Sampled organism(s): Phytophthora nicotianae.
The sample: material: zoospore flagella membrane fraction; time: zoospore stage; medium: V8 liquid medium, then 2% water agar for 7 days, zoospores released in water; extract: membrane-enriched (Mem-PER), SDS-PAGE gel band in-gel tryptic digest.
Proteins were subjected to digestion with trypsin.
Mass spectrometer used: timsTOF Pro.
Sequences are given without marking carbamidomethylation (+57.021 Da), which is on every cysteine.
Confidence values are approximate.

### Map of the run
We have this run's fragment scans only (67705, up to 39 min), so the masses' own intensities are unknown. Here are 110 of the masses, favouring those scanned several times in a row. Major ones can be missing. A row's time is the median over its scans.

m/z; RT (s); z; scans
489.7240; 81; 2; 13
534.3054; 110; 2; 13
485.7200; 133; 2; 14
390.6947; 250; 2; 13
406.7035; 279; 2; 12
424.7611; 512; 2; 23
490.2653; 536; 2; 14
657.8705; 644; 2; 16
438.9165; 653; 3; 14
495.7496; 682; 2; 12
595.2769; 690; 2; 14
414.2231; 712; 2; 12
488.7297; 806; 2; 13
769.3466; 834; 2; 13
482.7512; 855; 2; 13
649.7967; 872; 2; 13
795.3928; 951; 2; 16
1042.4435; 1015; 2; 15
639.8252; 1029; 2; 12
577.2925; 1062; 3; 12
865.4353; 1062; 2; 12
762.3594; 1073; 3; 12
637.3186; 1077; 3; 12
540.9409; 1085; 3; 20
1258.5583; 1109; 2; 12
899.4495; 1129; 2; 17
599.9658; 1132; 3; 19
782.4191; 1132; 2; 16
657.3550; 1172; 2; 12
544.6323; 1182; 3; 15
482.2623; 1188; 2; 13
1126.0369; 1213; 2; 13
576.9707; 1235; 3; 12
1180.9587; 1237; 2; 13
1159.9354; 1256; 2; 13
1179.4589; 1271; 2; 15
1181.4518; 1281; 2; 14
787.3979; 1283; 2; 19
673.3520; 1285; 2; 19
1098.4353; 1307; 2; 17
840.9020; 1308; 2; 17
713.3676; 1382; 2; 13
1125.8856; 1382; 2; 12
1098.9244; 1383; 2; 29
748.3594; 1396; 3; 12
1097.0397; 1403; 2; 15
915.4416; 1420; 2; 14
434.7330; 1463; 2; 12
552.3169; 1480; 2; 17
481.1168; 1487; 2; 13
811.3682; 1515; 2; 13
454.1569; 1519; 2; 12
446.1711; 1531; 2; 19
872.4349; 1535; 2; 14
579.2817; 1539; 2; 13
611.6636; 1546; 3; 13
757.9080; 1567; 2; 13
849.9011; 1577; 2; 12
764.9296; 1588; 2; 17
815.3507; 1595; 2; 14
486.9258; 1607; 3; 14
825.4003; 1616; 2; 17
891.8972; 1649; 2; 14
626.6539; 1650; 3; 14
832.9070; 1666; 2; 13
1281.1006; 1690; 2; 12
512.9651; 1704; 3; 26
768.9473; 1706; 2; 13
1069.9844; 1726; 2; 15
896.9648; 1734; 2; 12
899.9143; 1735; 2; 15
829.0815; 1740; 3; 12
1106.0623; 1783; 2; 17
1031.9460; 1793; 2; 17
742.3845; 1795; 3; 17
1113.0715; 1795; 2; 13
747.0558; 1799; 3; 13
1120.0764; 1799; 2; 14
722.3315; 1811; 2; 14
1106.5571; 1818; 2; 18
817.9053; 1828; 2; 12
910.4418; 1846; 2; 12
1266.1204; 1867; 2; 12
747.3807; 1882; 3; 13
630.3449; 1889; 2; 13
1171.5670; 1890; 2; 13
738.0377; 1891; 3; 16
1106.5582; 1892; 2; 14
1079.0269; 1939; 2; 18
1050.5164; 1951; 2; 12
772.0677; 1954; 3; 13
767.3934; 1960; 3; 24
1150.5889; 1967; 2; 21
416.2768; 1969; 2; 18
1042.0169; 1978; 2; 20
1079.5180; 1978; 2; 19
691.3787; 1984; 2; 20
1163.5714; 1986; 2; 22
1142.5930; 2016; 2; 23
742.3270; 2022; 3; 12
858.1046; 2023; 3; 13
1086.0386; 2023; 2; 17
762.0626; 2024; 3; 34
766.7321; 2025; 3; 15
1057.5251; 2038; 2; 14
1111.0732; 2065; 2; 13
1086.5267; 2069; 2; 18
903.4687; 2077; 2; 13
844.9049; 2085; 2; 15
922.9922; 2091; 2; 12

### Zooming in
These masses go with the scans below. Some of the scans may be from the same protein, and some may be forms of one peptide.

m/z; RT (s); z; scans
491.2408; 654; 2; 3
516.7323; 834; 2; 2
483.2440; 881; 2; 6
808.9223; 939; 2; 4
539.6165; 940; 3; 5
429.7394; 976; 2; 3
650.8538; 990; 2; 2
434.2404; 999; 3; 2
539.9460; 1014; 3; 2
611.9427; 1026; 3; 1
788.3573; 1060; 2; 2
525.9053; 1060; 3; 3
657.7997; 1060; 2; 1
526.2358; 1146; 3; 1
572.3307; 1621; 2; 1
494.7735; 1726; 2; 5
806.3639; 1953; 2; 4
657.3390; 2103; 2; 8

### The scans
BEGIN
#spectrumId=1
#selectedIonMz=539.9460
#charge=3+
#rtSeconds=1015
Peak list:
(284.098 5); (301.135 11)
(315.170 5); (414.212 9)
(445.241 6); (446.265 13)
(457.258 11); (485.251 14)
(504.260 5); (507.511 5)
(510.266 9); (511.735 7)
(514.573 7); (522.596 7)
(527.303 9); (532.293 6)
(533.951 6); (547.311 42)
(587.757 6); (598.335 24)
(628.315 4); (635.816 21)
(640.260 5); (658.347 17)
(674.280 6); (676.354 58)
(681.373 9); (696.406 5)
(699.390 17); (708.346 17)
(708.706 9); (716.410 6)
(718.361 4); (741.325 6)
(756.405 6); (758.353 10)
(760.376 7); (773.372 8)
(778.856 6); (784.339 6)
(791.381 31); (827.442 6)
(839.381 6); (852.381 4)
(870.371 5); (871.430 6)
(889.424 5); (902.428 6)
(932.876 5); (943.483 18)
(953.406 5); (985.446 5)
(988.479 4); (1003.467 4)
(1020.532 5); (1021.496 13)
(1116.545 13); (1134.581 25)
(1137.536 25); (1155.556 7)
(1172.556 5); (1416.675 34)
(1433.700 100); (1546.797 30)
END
Annotation: 315.17 -> y3-H2O+ | 414.21 -> int IYH | 446.27 -> y4+ | 457.26 -> a4+ | 485.25 -> b4+ | 527.30 -> int IYHI | 547.31 -> y5+ | 598.34 -> b5+ | 635.82 -> y11++ | 658.35 -> y6-H2O+ | 676.35 -> y6+ | 681.37 -> b6-H2O+ | 699.39 -> b6+ | 708.35 -> y12-H2O++ | 773.37 -> y7-H2O+ | 791.38 -> y7+ | 827.44 -> b7+ | 902.43 -> y8-NH3+ | 1003.47 -> y9-NH3+ | 1116.55 -> y10-NH3+ | 1172.56 -> b10+ | 1416.68 -> y12-NH3+ | 1433.70 -> y12+ | 1546.80 -> y13+
Sequence: AIYHITQDETIQ[Deamidated]GK
Chance of being right: 0.95
Source protein: NAD-dependent epimerase/dehydratase domain-containing protein (L914_06019, W2JCI6)

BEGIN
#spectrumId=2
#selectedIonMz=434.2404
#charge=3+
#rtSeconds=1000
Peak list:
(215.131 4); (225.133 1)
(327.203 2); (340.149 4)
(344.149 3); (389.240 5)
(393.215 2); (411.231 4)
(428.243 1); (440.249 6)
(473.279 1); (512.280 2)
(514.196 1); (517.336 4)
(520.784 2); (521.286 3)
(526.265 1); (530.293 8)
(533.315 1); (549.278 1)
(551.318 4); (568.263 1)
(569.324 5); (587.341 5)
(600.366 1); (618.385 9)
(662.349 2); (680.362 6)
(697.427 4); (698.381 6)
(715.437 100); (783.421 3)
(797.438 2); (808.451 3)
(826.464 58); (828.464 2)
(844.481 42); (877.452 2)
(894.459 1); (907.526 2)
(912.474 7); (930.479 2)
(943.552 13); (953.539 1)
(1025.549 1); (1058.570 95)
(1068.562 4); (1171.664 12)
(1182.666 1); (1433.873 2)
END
Annotation: 327.20 -> int PTK | 340.15 -> b3-H2O+ | 344.15 -> int DVE | 389.24 -> y3+ | 428.24 -> p-H2O+++ | 517.34 -> y4+ | 520.78 -> y9-H2O++ | 521.29 -> y9-NH3++ | 568.26 -> b5-H2O+ | 600.37 -> y5-H2O+ | 618.39 -> y5+ | 697.43 -> y6-H2O+ | 715.44 -> y6+ | 826.46 -> y7-H2O+ | 844.48 -> y7+ | 894.46 -> b8-H2O+ | 912.47 -> b8+ | 943.55 -> y8+ | 1025.55 -> b9+ | 1058.57 -> y9+ | 1171.66 -> y10+
Sequence: ELDVEPTKLEK
Chance of being right: 0.99
Source protein: NAD-dependent epimerase/dehydratase domain-containing protein (L914_06019, W2JCI6)

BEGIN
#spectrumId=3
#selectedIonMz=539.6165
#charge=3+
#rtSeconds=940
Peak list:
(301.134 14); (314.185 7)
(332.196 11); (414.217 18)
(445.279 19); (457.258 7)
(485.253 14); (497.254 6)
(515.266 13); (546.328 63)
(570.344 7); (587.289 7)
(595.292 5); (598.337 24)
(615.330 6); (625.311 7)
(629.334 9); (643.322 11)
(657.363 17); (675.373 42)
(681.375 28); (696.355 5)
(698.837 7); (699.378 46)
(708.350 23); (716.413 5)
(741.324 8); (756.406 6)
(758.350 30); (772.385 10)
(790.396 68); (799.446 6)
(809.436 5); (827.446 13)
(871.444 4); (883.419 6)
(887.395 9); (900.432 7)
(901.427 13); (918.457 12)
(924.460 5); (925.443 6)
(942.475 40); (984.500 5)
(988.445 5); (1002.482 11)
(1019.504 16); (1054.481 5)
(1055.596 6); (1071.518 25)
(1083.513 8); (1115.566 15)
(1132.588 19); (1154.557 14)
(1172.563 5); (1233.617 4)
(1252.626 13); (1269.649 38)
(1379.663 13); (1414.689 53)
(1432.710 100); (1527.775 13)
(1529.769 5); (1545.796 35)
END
Relative to scan 1, this peptide measures about 0.99 Da lighter. Recurring here: scan 1's b4+, b5+, b6+, b7+ and b10+. Moved by the same mass: that scan's y4+ to 445.28, y5+ to 546.33, y6+ to 675.37, y7+ to 790.40, y12+ to 1432.71.
Annotation: 314.19 -> y3-H2O+ | 332.20 -> y3+ | 414.22 -> int IYH | 445.28 -> y4+ | 457.26 -> a4+ | 485.25 -> b4+ | 515.27 -> int YHIT | 546.33 -> y5+ | 570.34 -> a5+ | 598.34 -> b5+ | 643.32 -> b11++ | 657.36 -> y6-H2O+ | 675.37 -> y6+ | 681.38 -> b6-H2O+ | 698.84 -> b12-NH3++ | 699.38 -> b6+ | 708.35 -> y12-NH3++ | 772.39 -> y7-H2O+ | 790.40 -> y7+ | 799.45 -> a7+ | 809.44 -> b7-H2O+ | 827.45 -> b7+ | 901.43 -> y8-NH3+ | 918.46 -> y8+ | 924.46 -> b8-H2O+ | 925.44 -> b8-NH3+ | 942.48 -> b8+ | 1002.48 -> y9-NH3+ | 1019.50 -> y9+ | 1054.48 -> b9-NH3+ | 1071.52 -> b9+ | 1115.57 -> y10-NH3+ | 1132.59 -> y10+ | 1154.56 -> b10-H2O+ | 1172.56 -> b10+ | 1252.63 -> y11-NH3+ | 1269.65 -> y11+ | 1414.69 -> y12-H2O+ | 1432.71 -> y12+ | 1527.78 -> y13-H2O+ | 1545.80 -> y13+
Sequence: AIYHITQDETIQGK
Chance of being right: 0.99
Source protein: NAD-dependent epimerase/dehydratase domain-containing protein (L914_06019, W2JCI6)

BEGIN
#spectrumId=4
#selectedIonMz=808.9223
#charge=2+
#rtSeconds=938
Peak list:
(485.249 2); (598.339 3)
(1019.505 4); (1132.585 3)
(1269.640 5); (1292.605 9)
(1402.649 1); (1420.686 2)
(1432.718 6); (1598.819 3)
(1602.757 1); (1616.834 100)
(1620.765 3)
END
Same neutral mass as scan 3, at another charge and at about the same time. The peaks in common include scan 3's b4+, b5+, y9+, y10+, y11+ and y12+.
Annotation: 485.25 -> b4+ | 598.34 -> b5+ | 1019.51 -> y9+ | 1132.59 -> y10+ | 1269.64 -> y11+ | 1432.72 -> y12+ | 1616.83 -> p+
Sequence: AIYHITQDETIQGK
Chance of being right: 0.90
Source protein: NAD-dependent epimerase/dehydratase domain-containing protein (L914_06019, W2JCI6)

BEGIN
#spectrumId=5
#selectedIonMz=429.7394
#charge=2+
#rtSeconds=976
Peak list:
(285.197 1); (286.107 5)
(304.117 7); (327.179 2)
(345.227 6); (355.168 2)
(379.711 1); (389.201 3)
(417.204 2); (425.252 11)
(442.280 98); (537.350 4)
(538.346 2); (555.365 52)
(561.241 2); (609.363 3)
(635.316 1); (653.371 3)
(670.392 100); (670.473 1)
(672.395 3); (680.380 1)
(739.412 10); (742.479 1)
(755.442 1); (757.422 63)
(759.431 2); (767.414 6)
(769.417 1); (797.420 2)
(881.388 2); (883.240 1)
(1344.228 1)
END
Annotation: 286.11 -> b3-H2O+ | 304.12 -> b3+ | 345.23 -> y3+ | 417.20 -> b4+ | 425.25 -> y4-NH3+ | 442.28 -> y4+ | 555.37 -> y5+ | 653.37 -> y6-NH3+ | 670.39 -> y6+ | 739.41 -> y7-H2O+ | 757.42 -> y7+
Sequence: TSDLPGLR
Chance of being right: 0.99
Source protein: NAD-dependent epimerase/dehydratase domain-containing protein (L914_06019, W2JCI6)

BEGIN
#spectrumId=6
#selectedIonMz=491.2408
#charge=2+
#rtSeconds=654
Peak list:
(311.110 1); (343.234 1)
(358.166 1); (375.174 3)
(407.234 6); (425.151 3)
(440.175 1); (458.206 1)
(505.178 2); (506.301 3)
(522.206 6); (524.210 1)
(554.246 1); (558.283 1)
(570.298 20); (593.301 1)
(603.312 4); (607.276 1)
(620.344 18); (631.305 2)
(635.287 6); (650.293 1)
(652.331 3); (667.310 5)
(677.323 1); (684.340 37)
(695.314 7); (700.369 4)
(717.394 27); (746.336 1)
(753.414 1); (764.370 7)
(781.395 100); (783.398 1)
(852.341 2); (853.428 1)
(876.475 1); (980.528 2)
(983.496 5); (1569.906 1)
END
Annotation: 343.23 -> y3-CH4SO+ | 407.23 -> y3+ | 425.15 -> int NYM[Oxidation] | 506.30 -> y4-CH4SO+ | 570.30 -> y4+ | 620.34 -> y5-CH4SO+ | 635.29 -> int PNYM[Oxidation]I | 667.31 -> y5-NH3+ | 684.34 -> y5+ | 717.39 -> y6-CH4SO+ | 764.37 -> y6-NH3+ | 781.40 -> y6+
Sequence: EAPNYM[Oxidation]IK
Chance of being right: 0.99
Source protein: NAD-dependent epimerase/dehydratase domain-containing protein (L914_06019, W2JCI6)

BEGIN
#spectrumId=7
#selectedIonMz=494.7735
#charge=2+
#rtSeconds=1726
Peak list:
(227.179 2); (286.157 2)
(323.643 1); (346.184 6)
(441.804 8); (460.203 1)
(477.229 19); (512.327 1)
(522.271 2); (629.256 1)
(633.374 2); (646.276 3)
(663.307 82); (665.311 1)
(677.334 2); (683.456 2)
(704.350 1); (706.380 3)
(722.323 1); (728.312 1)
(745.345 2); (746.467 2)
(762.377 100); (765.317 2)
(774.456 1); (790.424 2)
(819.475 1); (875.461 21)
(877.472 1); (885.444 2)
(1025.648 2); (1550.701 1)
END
Annotation: 227.18 -> b2+ | 286.16 -> int VW | 323.64 -> y5-NH3++ | 346.18 -> y3+ | 460.20 -> y4-NH3+ | 477.23 -> y4+ | 512.33 -> b4+ | 646.28 -> y5-NH3+ | 663.31 -> y5+ | 745.35 -> y6-NH3+ | 762.38 -> y6+ | 875.46 -> y7+
Sequence: LLVWMGNR
Chance of being right: 0.99
Source protein: NAD-dependent epimerase/dehydratase domain-containing protein (L914_06019, W2JCI6)

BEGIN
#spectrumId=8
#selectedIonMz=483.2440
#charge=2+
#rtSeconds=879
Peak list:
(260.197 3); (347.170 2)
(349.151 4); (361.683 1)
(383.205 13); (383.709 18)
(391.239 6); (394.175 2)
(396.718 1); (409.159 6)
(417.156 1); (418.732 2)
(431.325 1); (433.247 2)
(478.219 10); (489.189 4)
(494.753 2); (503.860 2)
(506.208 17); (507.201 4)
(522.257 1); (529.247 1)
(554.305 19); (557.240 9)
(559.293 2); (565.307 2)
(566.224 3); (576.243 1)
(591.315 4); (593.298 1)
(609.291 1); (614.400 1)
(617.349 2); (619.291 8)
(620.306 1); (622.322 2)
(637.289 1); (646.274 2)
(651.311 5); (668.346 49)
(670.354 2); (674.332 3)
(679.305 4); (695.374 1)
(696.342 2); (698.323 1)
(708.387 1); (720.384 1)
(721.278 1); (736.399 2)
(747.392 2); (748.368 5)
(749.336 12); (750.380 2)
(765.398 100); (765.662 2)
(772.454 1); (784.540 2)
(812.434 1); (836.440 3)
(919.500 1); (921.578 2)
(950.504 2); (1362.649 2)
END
Relative to scan 6, the neutral mass is about 15.99 Da lighter. Moved by the same mass: that scan's y3+ to 391.24, y4+ to 554.31, y5+ to 668.35, y6+ to 765.40.
Annotation: 260.20 -> y2+ | 383.21 -> y6++ | 391.24 -> y3+ | 394.18 -> b4-H2O+ | 409.16 -> int NYM | 506.21 -> int PNYM | 554.31 -> y4+ | 557.24 -> b5-H2O+ | 619.29 -> int PNYMI | 651.31 -> y5-NH3+ | 668.35 -> y5+ | 748.37 -> y6-NH3+ | 765.40 -> y6+ | 836.44 -> y7+
Sequence: EAPNYMIK
Chance of being right: 0.99
Source protein: NAD-dependent epimerase/dehydratase domain-containing protein (L914_06019, W2JCI6)

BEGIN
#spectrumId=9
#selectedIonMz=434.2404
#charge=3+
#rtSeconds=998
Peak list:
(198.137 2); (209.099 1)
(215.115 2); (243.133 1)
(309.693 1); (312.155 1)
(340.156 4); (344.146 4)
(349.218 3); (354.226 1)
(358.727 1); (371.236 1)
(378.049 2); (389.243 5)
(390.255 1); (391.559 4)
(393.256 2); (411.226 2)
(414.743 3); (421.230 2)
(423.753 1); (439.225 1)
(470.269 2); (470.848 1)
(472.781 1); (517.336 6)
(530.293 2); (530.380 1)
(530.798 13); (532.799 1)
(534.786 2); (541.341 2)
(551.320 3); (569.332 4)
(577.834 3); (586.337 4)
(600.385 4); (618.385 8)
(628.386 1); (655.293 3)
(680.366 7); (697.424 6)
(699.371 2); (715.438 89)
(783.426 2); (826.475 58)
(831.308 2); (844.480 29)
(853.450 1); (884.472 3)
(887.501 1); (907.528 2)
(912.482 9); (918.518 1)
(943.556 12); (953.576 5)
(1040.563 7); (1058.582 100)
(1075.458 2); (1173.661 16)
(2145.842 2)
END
The same precursor as scan 2 and at about the same time. The peaks in common include scan 2's b8+, y3+, y4+, y5+, y6+, y7+, y8+ and y9+.
Annotation: 243.13 -> b2+ | 309.69 -> y5++ | 340.16 -> b3-H2O+ | 344.15 -> int DVE | 349.22 -> y6-H2O++ | 371.24 -> y3-H2O+ | 389.24 -> y3+ | 439.23 -> b4-H2O+ | 517.34 -> y4+ | 569.33 -> int PTKLE | 586.34 -> y10++ | 618.39 -> y5+ | 697.42 -> y6-H2O+ | 715.44 -> y6+ | 826.48 -> y7-H2O+ | 844.48 -> y7+ | 884.47 -> a8+ | 912.48 -> b8+ | 943.56 -> y8+ | 1040.56 -> y9-H2O+ | 1058.58 -> y9+
Sequence: ELDVEPTKLEK
Chance of being right: 0.99
Source protein: NAD-dependent epimerase/dehydratase domain-containing protein (L914_06019, W2JCI6)

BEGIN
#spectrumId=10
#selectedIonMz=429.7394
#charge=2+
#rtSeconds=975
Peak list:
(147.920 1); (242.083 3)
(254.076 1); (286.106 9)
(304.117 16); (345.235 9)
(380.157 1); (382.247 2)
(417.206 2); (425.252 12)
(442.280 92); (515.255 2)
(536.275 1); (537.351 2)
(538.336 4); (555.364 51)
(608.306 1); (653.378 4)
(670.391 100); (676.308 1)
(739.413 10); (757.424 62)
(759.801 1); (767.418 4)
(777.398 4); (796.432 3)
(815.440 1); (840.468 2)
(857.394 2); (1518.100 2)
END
Same precursor as scan 5 and at about the same time. Recurring here: that scan's b3+, y4+, y5+, y6+ and y7+.
Annotation: 286.11 -> b3-H2O+ | 304.12 -> b3+ | 425.25 -> y4-NH3+ | 442.28 -> y4+ | 538.34 -> y5-NH3+ | 555.36 -> y5+ | 670.39 -> y6+ | 739.41 -> y7-H2O+ | 757.42 -> y7+
Sequence: TSDLPGLR
Chance of being right: 0.99
Source protein: NAD-dependent epimerase/dehydratase domain-containing protein (L914_06019, W2JCI6)

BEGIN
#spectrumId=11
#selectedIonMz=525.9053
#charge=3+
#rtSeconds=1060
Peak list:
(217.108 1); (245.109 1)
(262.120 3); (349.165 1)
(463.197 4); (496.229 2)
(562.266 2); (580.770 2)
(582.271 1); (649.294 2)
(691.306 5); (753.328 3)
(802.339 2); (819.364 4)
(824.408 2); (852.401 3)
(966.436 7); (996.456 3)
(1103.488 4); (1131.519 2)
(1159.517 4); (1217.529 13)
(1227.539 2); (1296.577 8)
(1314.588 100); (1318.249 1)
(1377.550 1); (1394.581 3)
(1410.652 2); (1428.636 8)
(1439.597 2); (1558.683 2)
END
Annotation: 262.12 -> b2+ | 349.17 -> int PGGH | 463.20 -> y4+ | 496.23 -> int PGGHF | 562.27 -> y5+ | 580.77 -> y10++ | 649.29 -> y12-NH3++ | 691.31 -> y6+ | 802.34 -> y7-NH3+ | 819.36 -> y7+ | 966.44 -> y8+ | 1103.49 -> y9+ | 1217.53 -> y11+ | 1296.58 -> y12-H2O+ | 1314.59 -> y12+ | 1428.64 -> y13+
Sequence: FNPGGHFQEVSGYH
Chance of being right: 0.99
Source protein: NAD-dependent epimerase/dehydratase domain-containing protein (L914_06019, W2JCI6)

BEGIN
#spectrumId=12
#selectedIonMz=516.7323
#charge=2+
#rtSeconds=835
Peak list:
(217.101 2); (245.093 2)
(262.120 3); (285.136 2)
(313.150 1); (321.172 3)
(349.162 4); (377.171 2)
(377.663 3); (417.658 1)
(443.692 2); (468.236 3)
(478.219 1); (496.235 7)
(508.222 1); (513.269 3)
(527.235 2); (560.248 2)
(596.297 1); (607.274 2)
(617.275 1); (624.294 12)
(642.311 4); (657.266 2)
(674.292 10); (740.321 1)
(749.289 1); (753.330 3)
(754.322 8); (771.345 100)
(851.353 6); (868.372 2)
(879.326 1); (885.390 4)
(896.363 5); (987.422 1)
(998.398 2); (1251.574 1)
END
Compared with scan 11, this peptide measures about 543.24 Da lighter. The peaks in common include scan 11's b2+. Moved by the same mass: that scan's y9+ to 560.25 (y4+ here), y11+ to 674.29 (y6+ here), y12+ to 771.35 (y7+ here).
Annotation: 245.09 -> b2-NH3+ | 262.12 -> b2+ | 285.14 -> int HF | 349.16 -> int PGGH | 377.17 -> y7-H2O++ | 377.66 -> y7-NH3++ | 496.24 -> int PGGHF | 508.22 -> p-NH3++ | 560.25 -> y4+ | 617.28 -> y5+ | 624.29 -> int PGGHFQ | 657.27 -> y6-NH3+ | 674.29 -> y6+ | 740.32 -> b7-NH3+ | 753.33 -> y7-H2O+ | 754.32 -> y7-NH3+ | 771.35 -> y7+ | 868.37 -> b8-NH3+
Sequence: FNPGGHFQE
Chance of being right: 0.99
Source protein: NAD-dependent epimerase/dehydratase domain-containing protein (L914_06019, W2JCI6)

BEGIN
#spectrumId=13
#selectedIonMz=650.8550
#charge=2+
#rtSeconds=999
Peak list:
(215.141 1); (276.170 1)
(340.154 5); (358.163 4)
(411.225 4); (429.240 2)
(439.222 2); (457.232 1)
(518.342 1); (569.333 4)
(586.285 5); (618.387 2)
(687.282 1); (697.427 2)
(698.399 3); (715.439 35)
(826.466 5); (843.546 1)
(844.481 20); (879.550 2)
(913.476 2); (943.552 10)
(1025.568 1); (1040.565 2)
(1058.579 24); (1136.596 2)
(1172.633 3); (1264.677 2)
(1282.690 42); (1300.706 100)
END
Same neutral mass as scan 2, in a different charge state and at about the same time. The peaks in common include that scan's y5+, y6+, y7+, y8+ and y9+.
Annotation: 215.14 -> a2+ | 340.15 -> b3-H2O+ | 358.16 -> b3+ | 429.24 -> a4+ | 439.22 -> b4-H2O+ | 457.23 -> b4+ | 569.33 -> int PTKLE | 618.39 -> y5+ | 697.43 -> y6-H2O+ | 715.44 -> y6+ | 826.47 -> y7-H2O+ | 844.48 -> y7+ | 943.55 -> y8+ | 1040.57 -> y9-H2O+ | 1058.58 -> y9+ | 1136.60 -> b10-H2O+ | 1300.71 -> p+
Sequence: ELDVEPTKLEK
Chance of being right: 0.99
Source protein: NAD-dependent epimerase/dehydratase domain-containing protein (L914_06019, W2JCI6)

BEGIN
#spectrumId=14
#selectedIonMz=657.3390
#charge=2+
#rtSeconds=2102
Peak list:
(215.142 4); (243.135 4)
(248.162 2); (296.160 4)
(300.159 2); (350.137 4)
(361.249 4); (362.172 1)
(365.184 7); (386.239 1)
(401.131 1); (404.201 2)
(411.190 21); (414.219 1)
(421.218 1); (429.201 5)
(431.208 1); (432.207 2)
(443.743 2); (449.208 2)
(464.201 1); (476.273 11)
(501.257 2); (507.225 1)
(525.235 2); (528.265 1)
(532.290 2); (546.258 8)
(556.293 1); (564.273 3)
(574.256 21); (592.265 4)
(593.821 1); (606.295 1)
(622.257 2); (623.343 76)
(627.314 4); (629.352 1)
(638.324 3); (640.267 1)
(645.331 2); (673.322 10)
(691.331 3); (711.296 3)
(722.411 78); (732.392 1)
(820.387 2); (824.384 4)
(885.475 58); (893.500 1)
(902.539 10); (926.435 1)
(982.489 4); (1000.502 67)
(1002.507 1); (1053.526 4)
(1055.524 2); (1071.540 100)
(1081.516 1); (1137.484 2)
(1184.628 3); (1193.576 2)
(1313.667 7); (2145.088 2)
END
Annotation: 215.14 -> a2+ | 243.14 -> b2+ | 248.16 -> y2+ | 296.16 -> b3-H2O+ | 300.16 -> int LAD | 350.14 -> int ADY | 361.25 -> y3+ | 362.17 -> int VFD | 411.19 -> b4-H2O+ | 429.20 -> b4+ | 449.21 -> int ADYV | 476.27 -> y4+ | 525.24 -> int DYVF | 564.27 -> a5+ | 574.26 -> b5-H2O+ | 592.27 -> b5+ | 623.34 -> y5+ | 673.32 -> b6-H2O+ | 691.33 -> b6+ | 722.41 -> y6+ | 820.39 -> b7-H2O+ | 885.48 -> y7+ | 982.49 -> y8-H2O+ | 1000.50 -> y8+ | 1053.53 -> y9-H2O+ | 1071.54 -> y9+ | 1184.63 -> y10+ | 1313.67 -> p+
Sequence: ELADYVFDITK
Chance of being right: 0.99
Source protein: NAD-dependent epimerase/dehydratase domain-containing protein (L914_06019, W2JCI6)

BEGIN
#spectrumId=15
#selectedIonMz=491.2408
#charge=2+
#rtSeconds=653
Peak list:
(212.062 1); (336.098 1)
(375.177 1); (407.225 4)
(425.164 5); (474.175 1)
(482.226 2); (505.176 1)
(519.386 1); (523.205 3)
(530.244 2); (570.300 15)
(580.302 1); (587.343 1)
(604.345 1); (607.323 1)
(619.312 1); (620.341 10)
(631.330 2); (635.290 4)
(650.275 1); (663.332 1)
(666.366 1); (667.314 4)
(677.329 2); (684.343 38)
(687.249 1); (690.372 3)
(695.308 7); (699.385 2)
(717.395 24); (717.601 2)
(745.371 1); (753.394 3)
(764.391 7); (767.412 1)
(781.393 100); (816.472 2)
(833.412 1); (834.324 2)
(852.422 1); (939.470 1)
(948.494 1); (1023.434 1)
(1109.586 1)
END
The same precursor as scan 6 and at about the same time. The peaks in common include that scan's y3+, y4+, y5+ and y6+.
Annotation: 407.23 -> y3+ | 482.23 -> p-H2O++ | 570.30 -> y4+ | 620.34 -> y5-CH4SO+ | 635.29 -> int PNYM[Oxidation]I | 667.31 -> y5-NH3+ | 684.34 -> y5+ | 717.40 -> y6-CH4SO+ | 781.39 -> y6+ | 852.42 -> y7+
Sequence: EAPNYM[Oxidation]IK
Chance of being right: 0.99
Source protein: NAD-dependent epimerase/dehydratase domain-containing protein (L914_06019, W2JCI6)

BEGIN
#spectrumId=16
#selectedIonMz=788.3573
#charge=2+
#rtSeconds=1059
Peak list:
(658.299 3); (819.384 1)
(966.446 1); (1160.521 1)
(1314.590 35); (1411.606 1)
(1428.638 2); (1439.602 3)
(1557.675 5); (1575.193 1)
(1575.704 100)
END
Same neutral mass as scan 11, in a different charge state and at about the same time. Shared peaks include that scan's y8+, y12+ and y13+.
Annotation: 966.45 -> y8+ | 1160.52 -> y10+ | 1314.59 -> y12+ | 1411.61 -> y13-NH3+ | 1428.64 -> y13+ | 1575.70 -> p+
Sequence: FNPGGHFQEVSGYH
Chance of being right: 0.90
Source protein: NAD-dependent epimerase/dehydratase domain-containing protein (L914_06019, W2JCI6)

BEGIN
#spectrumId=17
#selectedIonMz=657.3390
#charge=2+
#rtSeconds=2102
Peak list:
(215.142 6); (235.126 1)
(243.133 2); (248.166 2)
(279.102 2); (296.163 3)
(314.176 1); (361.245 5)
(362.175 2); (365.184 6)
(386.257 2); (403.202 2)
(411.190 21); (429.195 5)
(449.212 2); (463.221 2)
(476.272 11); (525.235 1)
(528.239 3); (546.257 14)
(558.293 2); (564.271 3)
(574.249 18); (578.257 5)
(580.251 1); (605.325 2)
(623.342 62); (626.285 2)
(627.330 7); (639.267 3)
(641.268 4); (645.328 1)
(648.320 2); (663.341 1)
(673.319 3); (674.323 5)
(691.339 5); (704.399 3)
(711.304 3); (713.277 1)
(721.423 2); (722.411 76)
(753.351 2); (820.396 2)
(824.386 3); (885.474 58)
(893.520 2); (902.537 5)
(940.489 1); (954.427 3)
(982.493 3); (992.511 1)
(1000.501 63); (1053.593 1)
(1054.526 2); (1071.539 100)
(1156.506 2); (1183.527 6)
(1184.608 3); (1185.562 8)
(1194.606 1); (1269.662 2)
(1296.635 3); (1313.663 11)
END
The same precursor as scan 14 and at about the same time. The peaks in common include scan 14's b4+, y3+, y4+, y5+, y6+, y7+, y8+ and y9+.
Annotation: 215.14 -> a2+ | 243.13 -> b2+ | 296.16 -> b3-H2O+ | 361.25 -> y3+ | 362.18 -> int VFD | 411.19 -> b4-H2O+ | 429.20 -> b4+ | 463.22 -> int LADY | 476.27 -> y4+ | 525.24 -> int DYVF | 574.25 -> b5-H2O+ | 605.33 -> y5-H2O+ | 623.34 -> y5+ | 673.32 -> b6-H2O+ | 704.40 -> y6-H2O+ | 722.41 -> y6+ | 820.40 -> b7-H2O+ | 885.47 -> y7+ | 982.49 -> y8-H2O+ | 1000.50 -> y8+ | 1071.54 -> y9+ | 1313.66 -> p+
Sequence: ELADYVFDITK
Chance of being right: 0.99
Source protein: NAD-dependent epimerase/dehydratase domain-containing protein (L914_06019, W2JCI6)

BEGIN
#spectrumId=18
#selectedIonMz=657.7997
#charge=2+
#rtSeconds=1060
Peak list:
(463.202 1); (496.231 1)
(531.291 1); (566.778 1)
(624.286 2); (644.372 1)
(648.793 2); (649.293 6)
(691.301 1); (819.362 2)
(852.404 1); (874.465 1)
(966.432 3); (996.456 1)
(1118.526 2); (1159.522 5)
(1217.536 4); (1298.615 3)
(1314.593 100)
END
Against scan 11, the neutral mass is about 261.11 Da lighter. Recurring here: scan 11's y4+, y6+, y7+, y8+ and y11+.
Annotation: 463.20 -> y4+ | 496.23 -> b5+ | 624.29 -> b6+ | 648.79 -> p-H2O++ | 649.29 -> p-NH3++ | 691.30 -> y6+ | 819.36 -> y7+ | 852.40 -> b8+ | 966.43 -> y8+ | 996.46 -> b10+ | 1159.52 -> b11+ | 1217.54 -> y11+ | 1314.59 -> p+
Sequence: PGGHFQEVSGYH
Chance of being right: 0.99
Source protein: NAD-dependent epimerase/dehydratase domain-containing protein (L914_06019, W2JCI6)

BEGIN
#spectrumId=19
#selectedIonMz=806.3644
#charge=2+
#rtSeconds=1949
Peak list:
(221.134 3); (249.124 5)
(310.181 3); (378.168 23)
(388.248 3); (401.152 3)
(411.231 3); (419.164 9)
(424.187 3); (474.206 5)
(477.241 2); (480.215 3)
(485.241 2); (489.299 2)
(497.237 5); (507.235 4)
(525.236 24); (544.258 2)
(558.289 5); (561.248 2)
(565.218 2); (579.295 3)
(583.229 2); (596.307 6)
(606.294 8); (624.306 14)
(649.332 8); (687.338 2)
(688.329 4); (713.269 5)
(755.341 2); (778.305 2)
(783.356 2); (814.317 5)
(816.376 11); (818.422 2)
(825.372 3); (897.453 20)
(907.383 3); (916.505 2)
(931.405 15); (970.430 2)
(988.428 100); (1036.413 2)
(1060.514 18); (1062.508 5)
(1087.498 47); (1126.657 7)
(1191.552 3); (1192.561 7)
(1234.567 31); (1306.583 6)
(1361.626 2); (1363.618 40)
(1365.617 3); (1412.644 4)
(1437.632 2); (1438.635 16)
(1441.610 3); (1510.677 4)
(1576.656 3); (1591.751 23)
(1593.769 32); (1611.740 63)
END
Annotation: 249.12 -> b2+ | 310.18 -> y2+ | 378.17 -> b3+ | 411.23 -> y3+ | 424.19 -> int FEF | 525.24 -> b4+ | 544.26 -> y9++ | 558.29 -> y4+ | 596.31 -> a5+ | 606.29 -> b5-H2O+ | 624.31 -> b5+ | 687.34 -> y5+ | 816.38 -> y6+ | 907.38 -> b8-H2O+ | 931.41 -> y7+ | 970.43 -> y8-H2O+ | 988.43 -> y8+ | 1087.50 -> y9+ | 1234.57 -> y10+ | 1363.62 -> y11+ | 1510.68 -> y12+
Sequence: TFEFVGDEEFTYK
Chance of being right: 0.99
Source protein: NAD-dependent epimerase/dehydratase domain-containing protein (L914_06019, W2JCI6)
Probably co-isolated: TAMDMYTFCTALGK (2+, m/z 805.36): 419.16 -> b4+ | 649.33 -> y6+ | 713.27 -> b6+ | 814.32 -> b7+ | 897.45 -> y8+ | 1060.51 -> y9+ | 1191.55 -> y10+ | 1306.58 -> y11+ | 1437.63 -> y12+

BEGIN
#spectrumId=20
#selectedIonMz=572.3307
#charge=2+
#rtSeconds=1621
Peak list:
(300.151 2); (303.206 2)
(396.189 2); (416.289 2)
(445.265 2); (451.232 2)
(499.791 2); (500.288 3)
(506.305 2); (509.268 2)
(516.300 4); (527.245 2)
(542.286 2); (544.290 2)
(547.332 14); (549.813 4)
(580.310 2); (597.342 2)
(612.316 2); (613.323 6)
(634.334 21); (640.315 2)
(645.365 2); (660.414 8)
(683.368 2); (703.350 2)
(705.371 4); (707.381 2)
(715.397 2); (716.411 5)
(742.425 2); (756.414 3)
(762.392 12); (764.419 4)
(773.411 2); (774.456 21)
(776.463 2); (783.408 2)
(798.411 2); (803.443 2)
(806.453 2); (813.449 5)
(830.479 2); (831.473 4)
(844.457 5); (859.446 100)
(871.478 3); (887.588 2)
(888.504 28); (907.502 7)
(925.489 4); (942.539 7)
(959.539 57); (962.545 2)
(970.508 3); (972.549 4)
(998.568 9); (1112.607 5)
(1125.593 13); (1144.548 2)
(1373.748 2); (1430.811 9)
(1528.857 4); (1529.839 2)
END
Annotation: 303.21 -> y3+ | 416.29 -> y4+ | 547.33 -> y5+ | 580.31 -> b6-NH3+ | 597.34 -> b6+ | 660.41 -> y6+ | 774.46 -> y7+ | 871.48 -> y8-NH3+ | 888.50 -> y8+ | 959.54 -> y9+
Sequence: ALANNIMIGVK
Chance of being right: 0.99
Source protein: RRM Nup35-type domain-containing protein (L917_02027, W2LXQ0)
Probably co-isolated: LAVGFLNPANSGKPSIK (3+, m/z 571.66): 830.48 -> y8+ | 998.57 -> y10+ | 1112.61 -> y11+ | 1528.86 -> y15+

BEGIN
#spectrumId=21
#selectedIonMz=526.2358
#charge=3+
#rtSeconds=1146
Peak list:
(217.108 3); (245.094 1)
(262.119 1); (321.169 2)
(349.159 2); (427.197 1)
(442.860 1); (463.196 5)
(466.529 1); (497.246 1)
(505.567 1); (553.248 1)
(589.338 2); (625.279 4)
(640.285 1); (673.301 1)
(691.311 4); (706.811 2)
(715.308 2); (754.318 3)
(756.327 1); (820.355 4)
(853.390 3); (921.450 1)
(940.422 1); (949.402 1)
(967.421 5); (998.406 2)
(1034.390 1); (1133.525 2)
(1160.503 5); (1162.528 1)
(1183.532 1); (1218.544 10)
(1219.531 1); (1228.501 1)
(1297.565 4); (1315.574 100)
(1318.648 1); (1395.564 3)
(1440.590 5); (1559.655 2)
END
Compared with scan 11, the neutral mass is about 0.99 Da heavier. The peaks in common include scan 11's b2+, y4+ and y6+. Shifted by that mass: scan 11's y7+ to 820.36, y8+ to 967.42, y11+ to 1218.54, y12+ to 1315.57.
Annotation: 245.09 -> b2-NH3+ | 262.12 -> b2+ | 463.20 -> y4+ | 625.28 -> int PGGHFQ[Deamidated] | 673.30 -> y6-H2O+ | 691.31 -> y6+ | 706.81 -> y13-NH3++ | 715.31 -> y13++ | 820.36 -> y7+ | 949.40 -> y8-H2O+ | 967.42 -> y8+ | 998.41 -> b9-NH3+ | 1183.53 -> b11-H2O+ | 1218.54 -> y11+ | 1297.57 -> y12-H2O+ | 1315.57 -> y12+
Sequence: FNPGGHFQ[Deamidated]EVSGYH
Chance of being right: 0.90
Source protein: NAD-dependent epimerase/dehydratase domain-containing protein (L914_06019, W2JCI6)

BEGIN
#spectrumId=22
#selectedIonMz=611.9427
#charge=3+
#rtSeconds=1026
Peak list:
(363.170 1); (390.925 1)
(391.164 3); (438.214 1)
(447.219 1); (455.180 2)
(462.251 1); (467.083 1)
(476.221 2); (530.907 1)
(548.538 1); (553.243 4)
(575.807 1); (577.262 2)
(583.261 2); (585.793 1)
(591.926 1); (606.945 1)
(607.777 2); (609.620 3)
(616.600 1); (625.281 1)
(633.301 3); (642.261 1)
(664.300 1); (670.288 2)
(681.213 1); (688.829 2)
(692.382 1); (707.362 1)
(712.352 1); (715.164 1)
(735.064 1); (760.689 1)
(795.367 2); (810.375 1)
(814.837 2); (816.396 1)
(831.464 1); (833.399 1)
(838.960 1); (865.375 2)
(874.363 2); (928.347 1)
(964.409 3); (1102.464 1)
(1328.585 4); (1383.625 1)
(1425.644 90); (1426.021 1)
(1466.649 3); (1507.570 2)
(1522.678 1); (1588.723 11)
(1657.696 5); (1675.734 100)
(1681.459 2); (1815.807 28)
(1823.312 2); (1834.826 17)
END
Annotation: 391.16 -> b4-H2O+ | 447.22 -> y4+ | 607.78 -> y10++ | 633.30 -> y5+ | 865.38 -> y15-NH3++ | 964.41 -> y8+ | 1328.59 -> y11+ | 1425.64 -> y12+ | 1588.72 -> y13+ | 1657.70 -> y14-H2O+ | 1675.73 -> y14+
Sequence: SASYPNIHSDEWGQDK
Chance of being right: 0.99
Source protein: RRM Nup35-type domain-containing protein (L917_02027, W2LXQ0)

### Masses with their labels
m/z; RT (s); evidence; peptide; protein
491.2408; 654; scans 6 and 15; EAPNYM[Oxidation]IK; NAD-dependent epimerase/dehydratase domain-containing protein (W2JCI6)
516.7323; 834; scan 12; FNPGGHFQE; NAD-dependent epimerase/dehydratase domain-containing protein (W2JCI6)
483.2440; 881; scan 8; EAPNYMIK; NAD-dependent epimerase/dehydratase domain-containing protein (W2JCI6)
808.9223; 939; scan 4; AIYHITQDETIQGK; NAD-dependent epimerase/dehydratase domain-containing protein (W2JCI6)
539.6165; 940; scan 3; AIYHITQDETIQGK; NAD-dependent epimerase/dehydratase domain-containing protein (W2JCI6)
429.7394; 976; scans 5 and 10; TSDLPGLR; NAD-dependent epimerase/dehydratase domain-containing protein (W2JCI6)
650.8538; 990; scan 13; ELDVEPTKLEK; NAD-dependent epimerase/dehydratase domain-containing protein (W2JCI6)
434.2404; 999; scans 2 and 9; ELDVEPTKLEK; NAD-dependent epimerase/dehydratase domain-containing protein (W2JCI6)
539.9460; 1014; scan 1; AIYHITQDETIQ[Deamidated]GK; NAD-dependent epimerase/dehydratase domain-containing protein (W2JCI6)
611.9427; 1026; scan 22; SASYPNIHSDEWGQDK; RRM Nup35-type domain-containing protein (W2LXQ0)
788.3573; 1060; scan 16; FNPGGHFQEVSGYH; NAD-dependent epimerase/dehydratase domain-containing protein (W2JCI6)
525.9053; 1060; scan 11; FNPGGHFQEVSGYH; NAD-dependent epimerase/dehydratase domain-containing protein (W2JCI6)
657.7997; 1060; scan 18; PGGHFQEVSGYH; NAD-dependent epimerase/dehydratase domain-containing protein (W2JCI6)
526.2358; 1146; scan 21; FNPGGHFQ[Deamidated]EVSGYH; NAD-dependent epimerase/dehydratase domain-containing protein (W2JCI6)
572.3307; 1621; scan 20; ALANNIMIGVK; RRM Nup35-type domain-containing protein (W2LXQ0)
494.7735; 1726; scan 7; LLVWMGNR; NAD-dependent epimerase/dehydratase domain-containing protein (W2JCI6)
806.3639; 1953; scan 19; TFEFVGDEEFTYK; NAD-dependent epimerase/dehydratase domain-containing protein (W2JCI6)
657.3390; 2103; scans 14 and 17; ELADYVFDITK; NAD-dependent epimerase/dehydratase domain-containing protein (W2JCI6)

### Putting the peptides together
- Scans 1, 2, 3, 4, 5, 6, 7, 8, 9, 10, 11, 12, 13, 14, 15, 16, 17, 18, 19 and 21: 10 peptides of NAD-dependent epimerase/dehydratase domain-containing protein (L914_06019, W2JCI6). These scans cover residues 225-232, 259-296 and 339-379 of its 379 residues.
- Scans 20 and 22: 2 peptides of RRM Nup35-type domain-containing protein (L917_02027, W2LXQ0). These scans cover residues 148-163 and 222-232 of its 296 residues.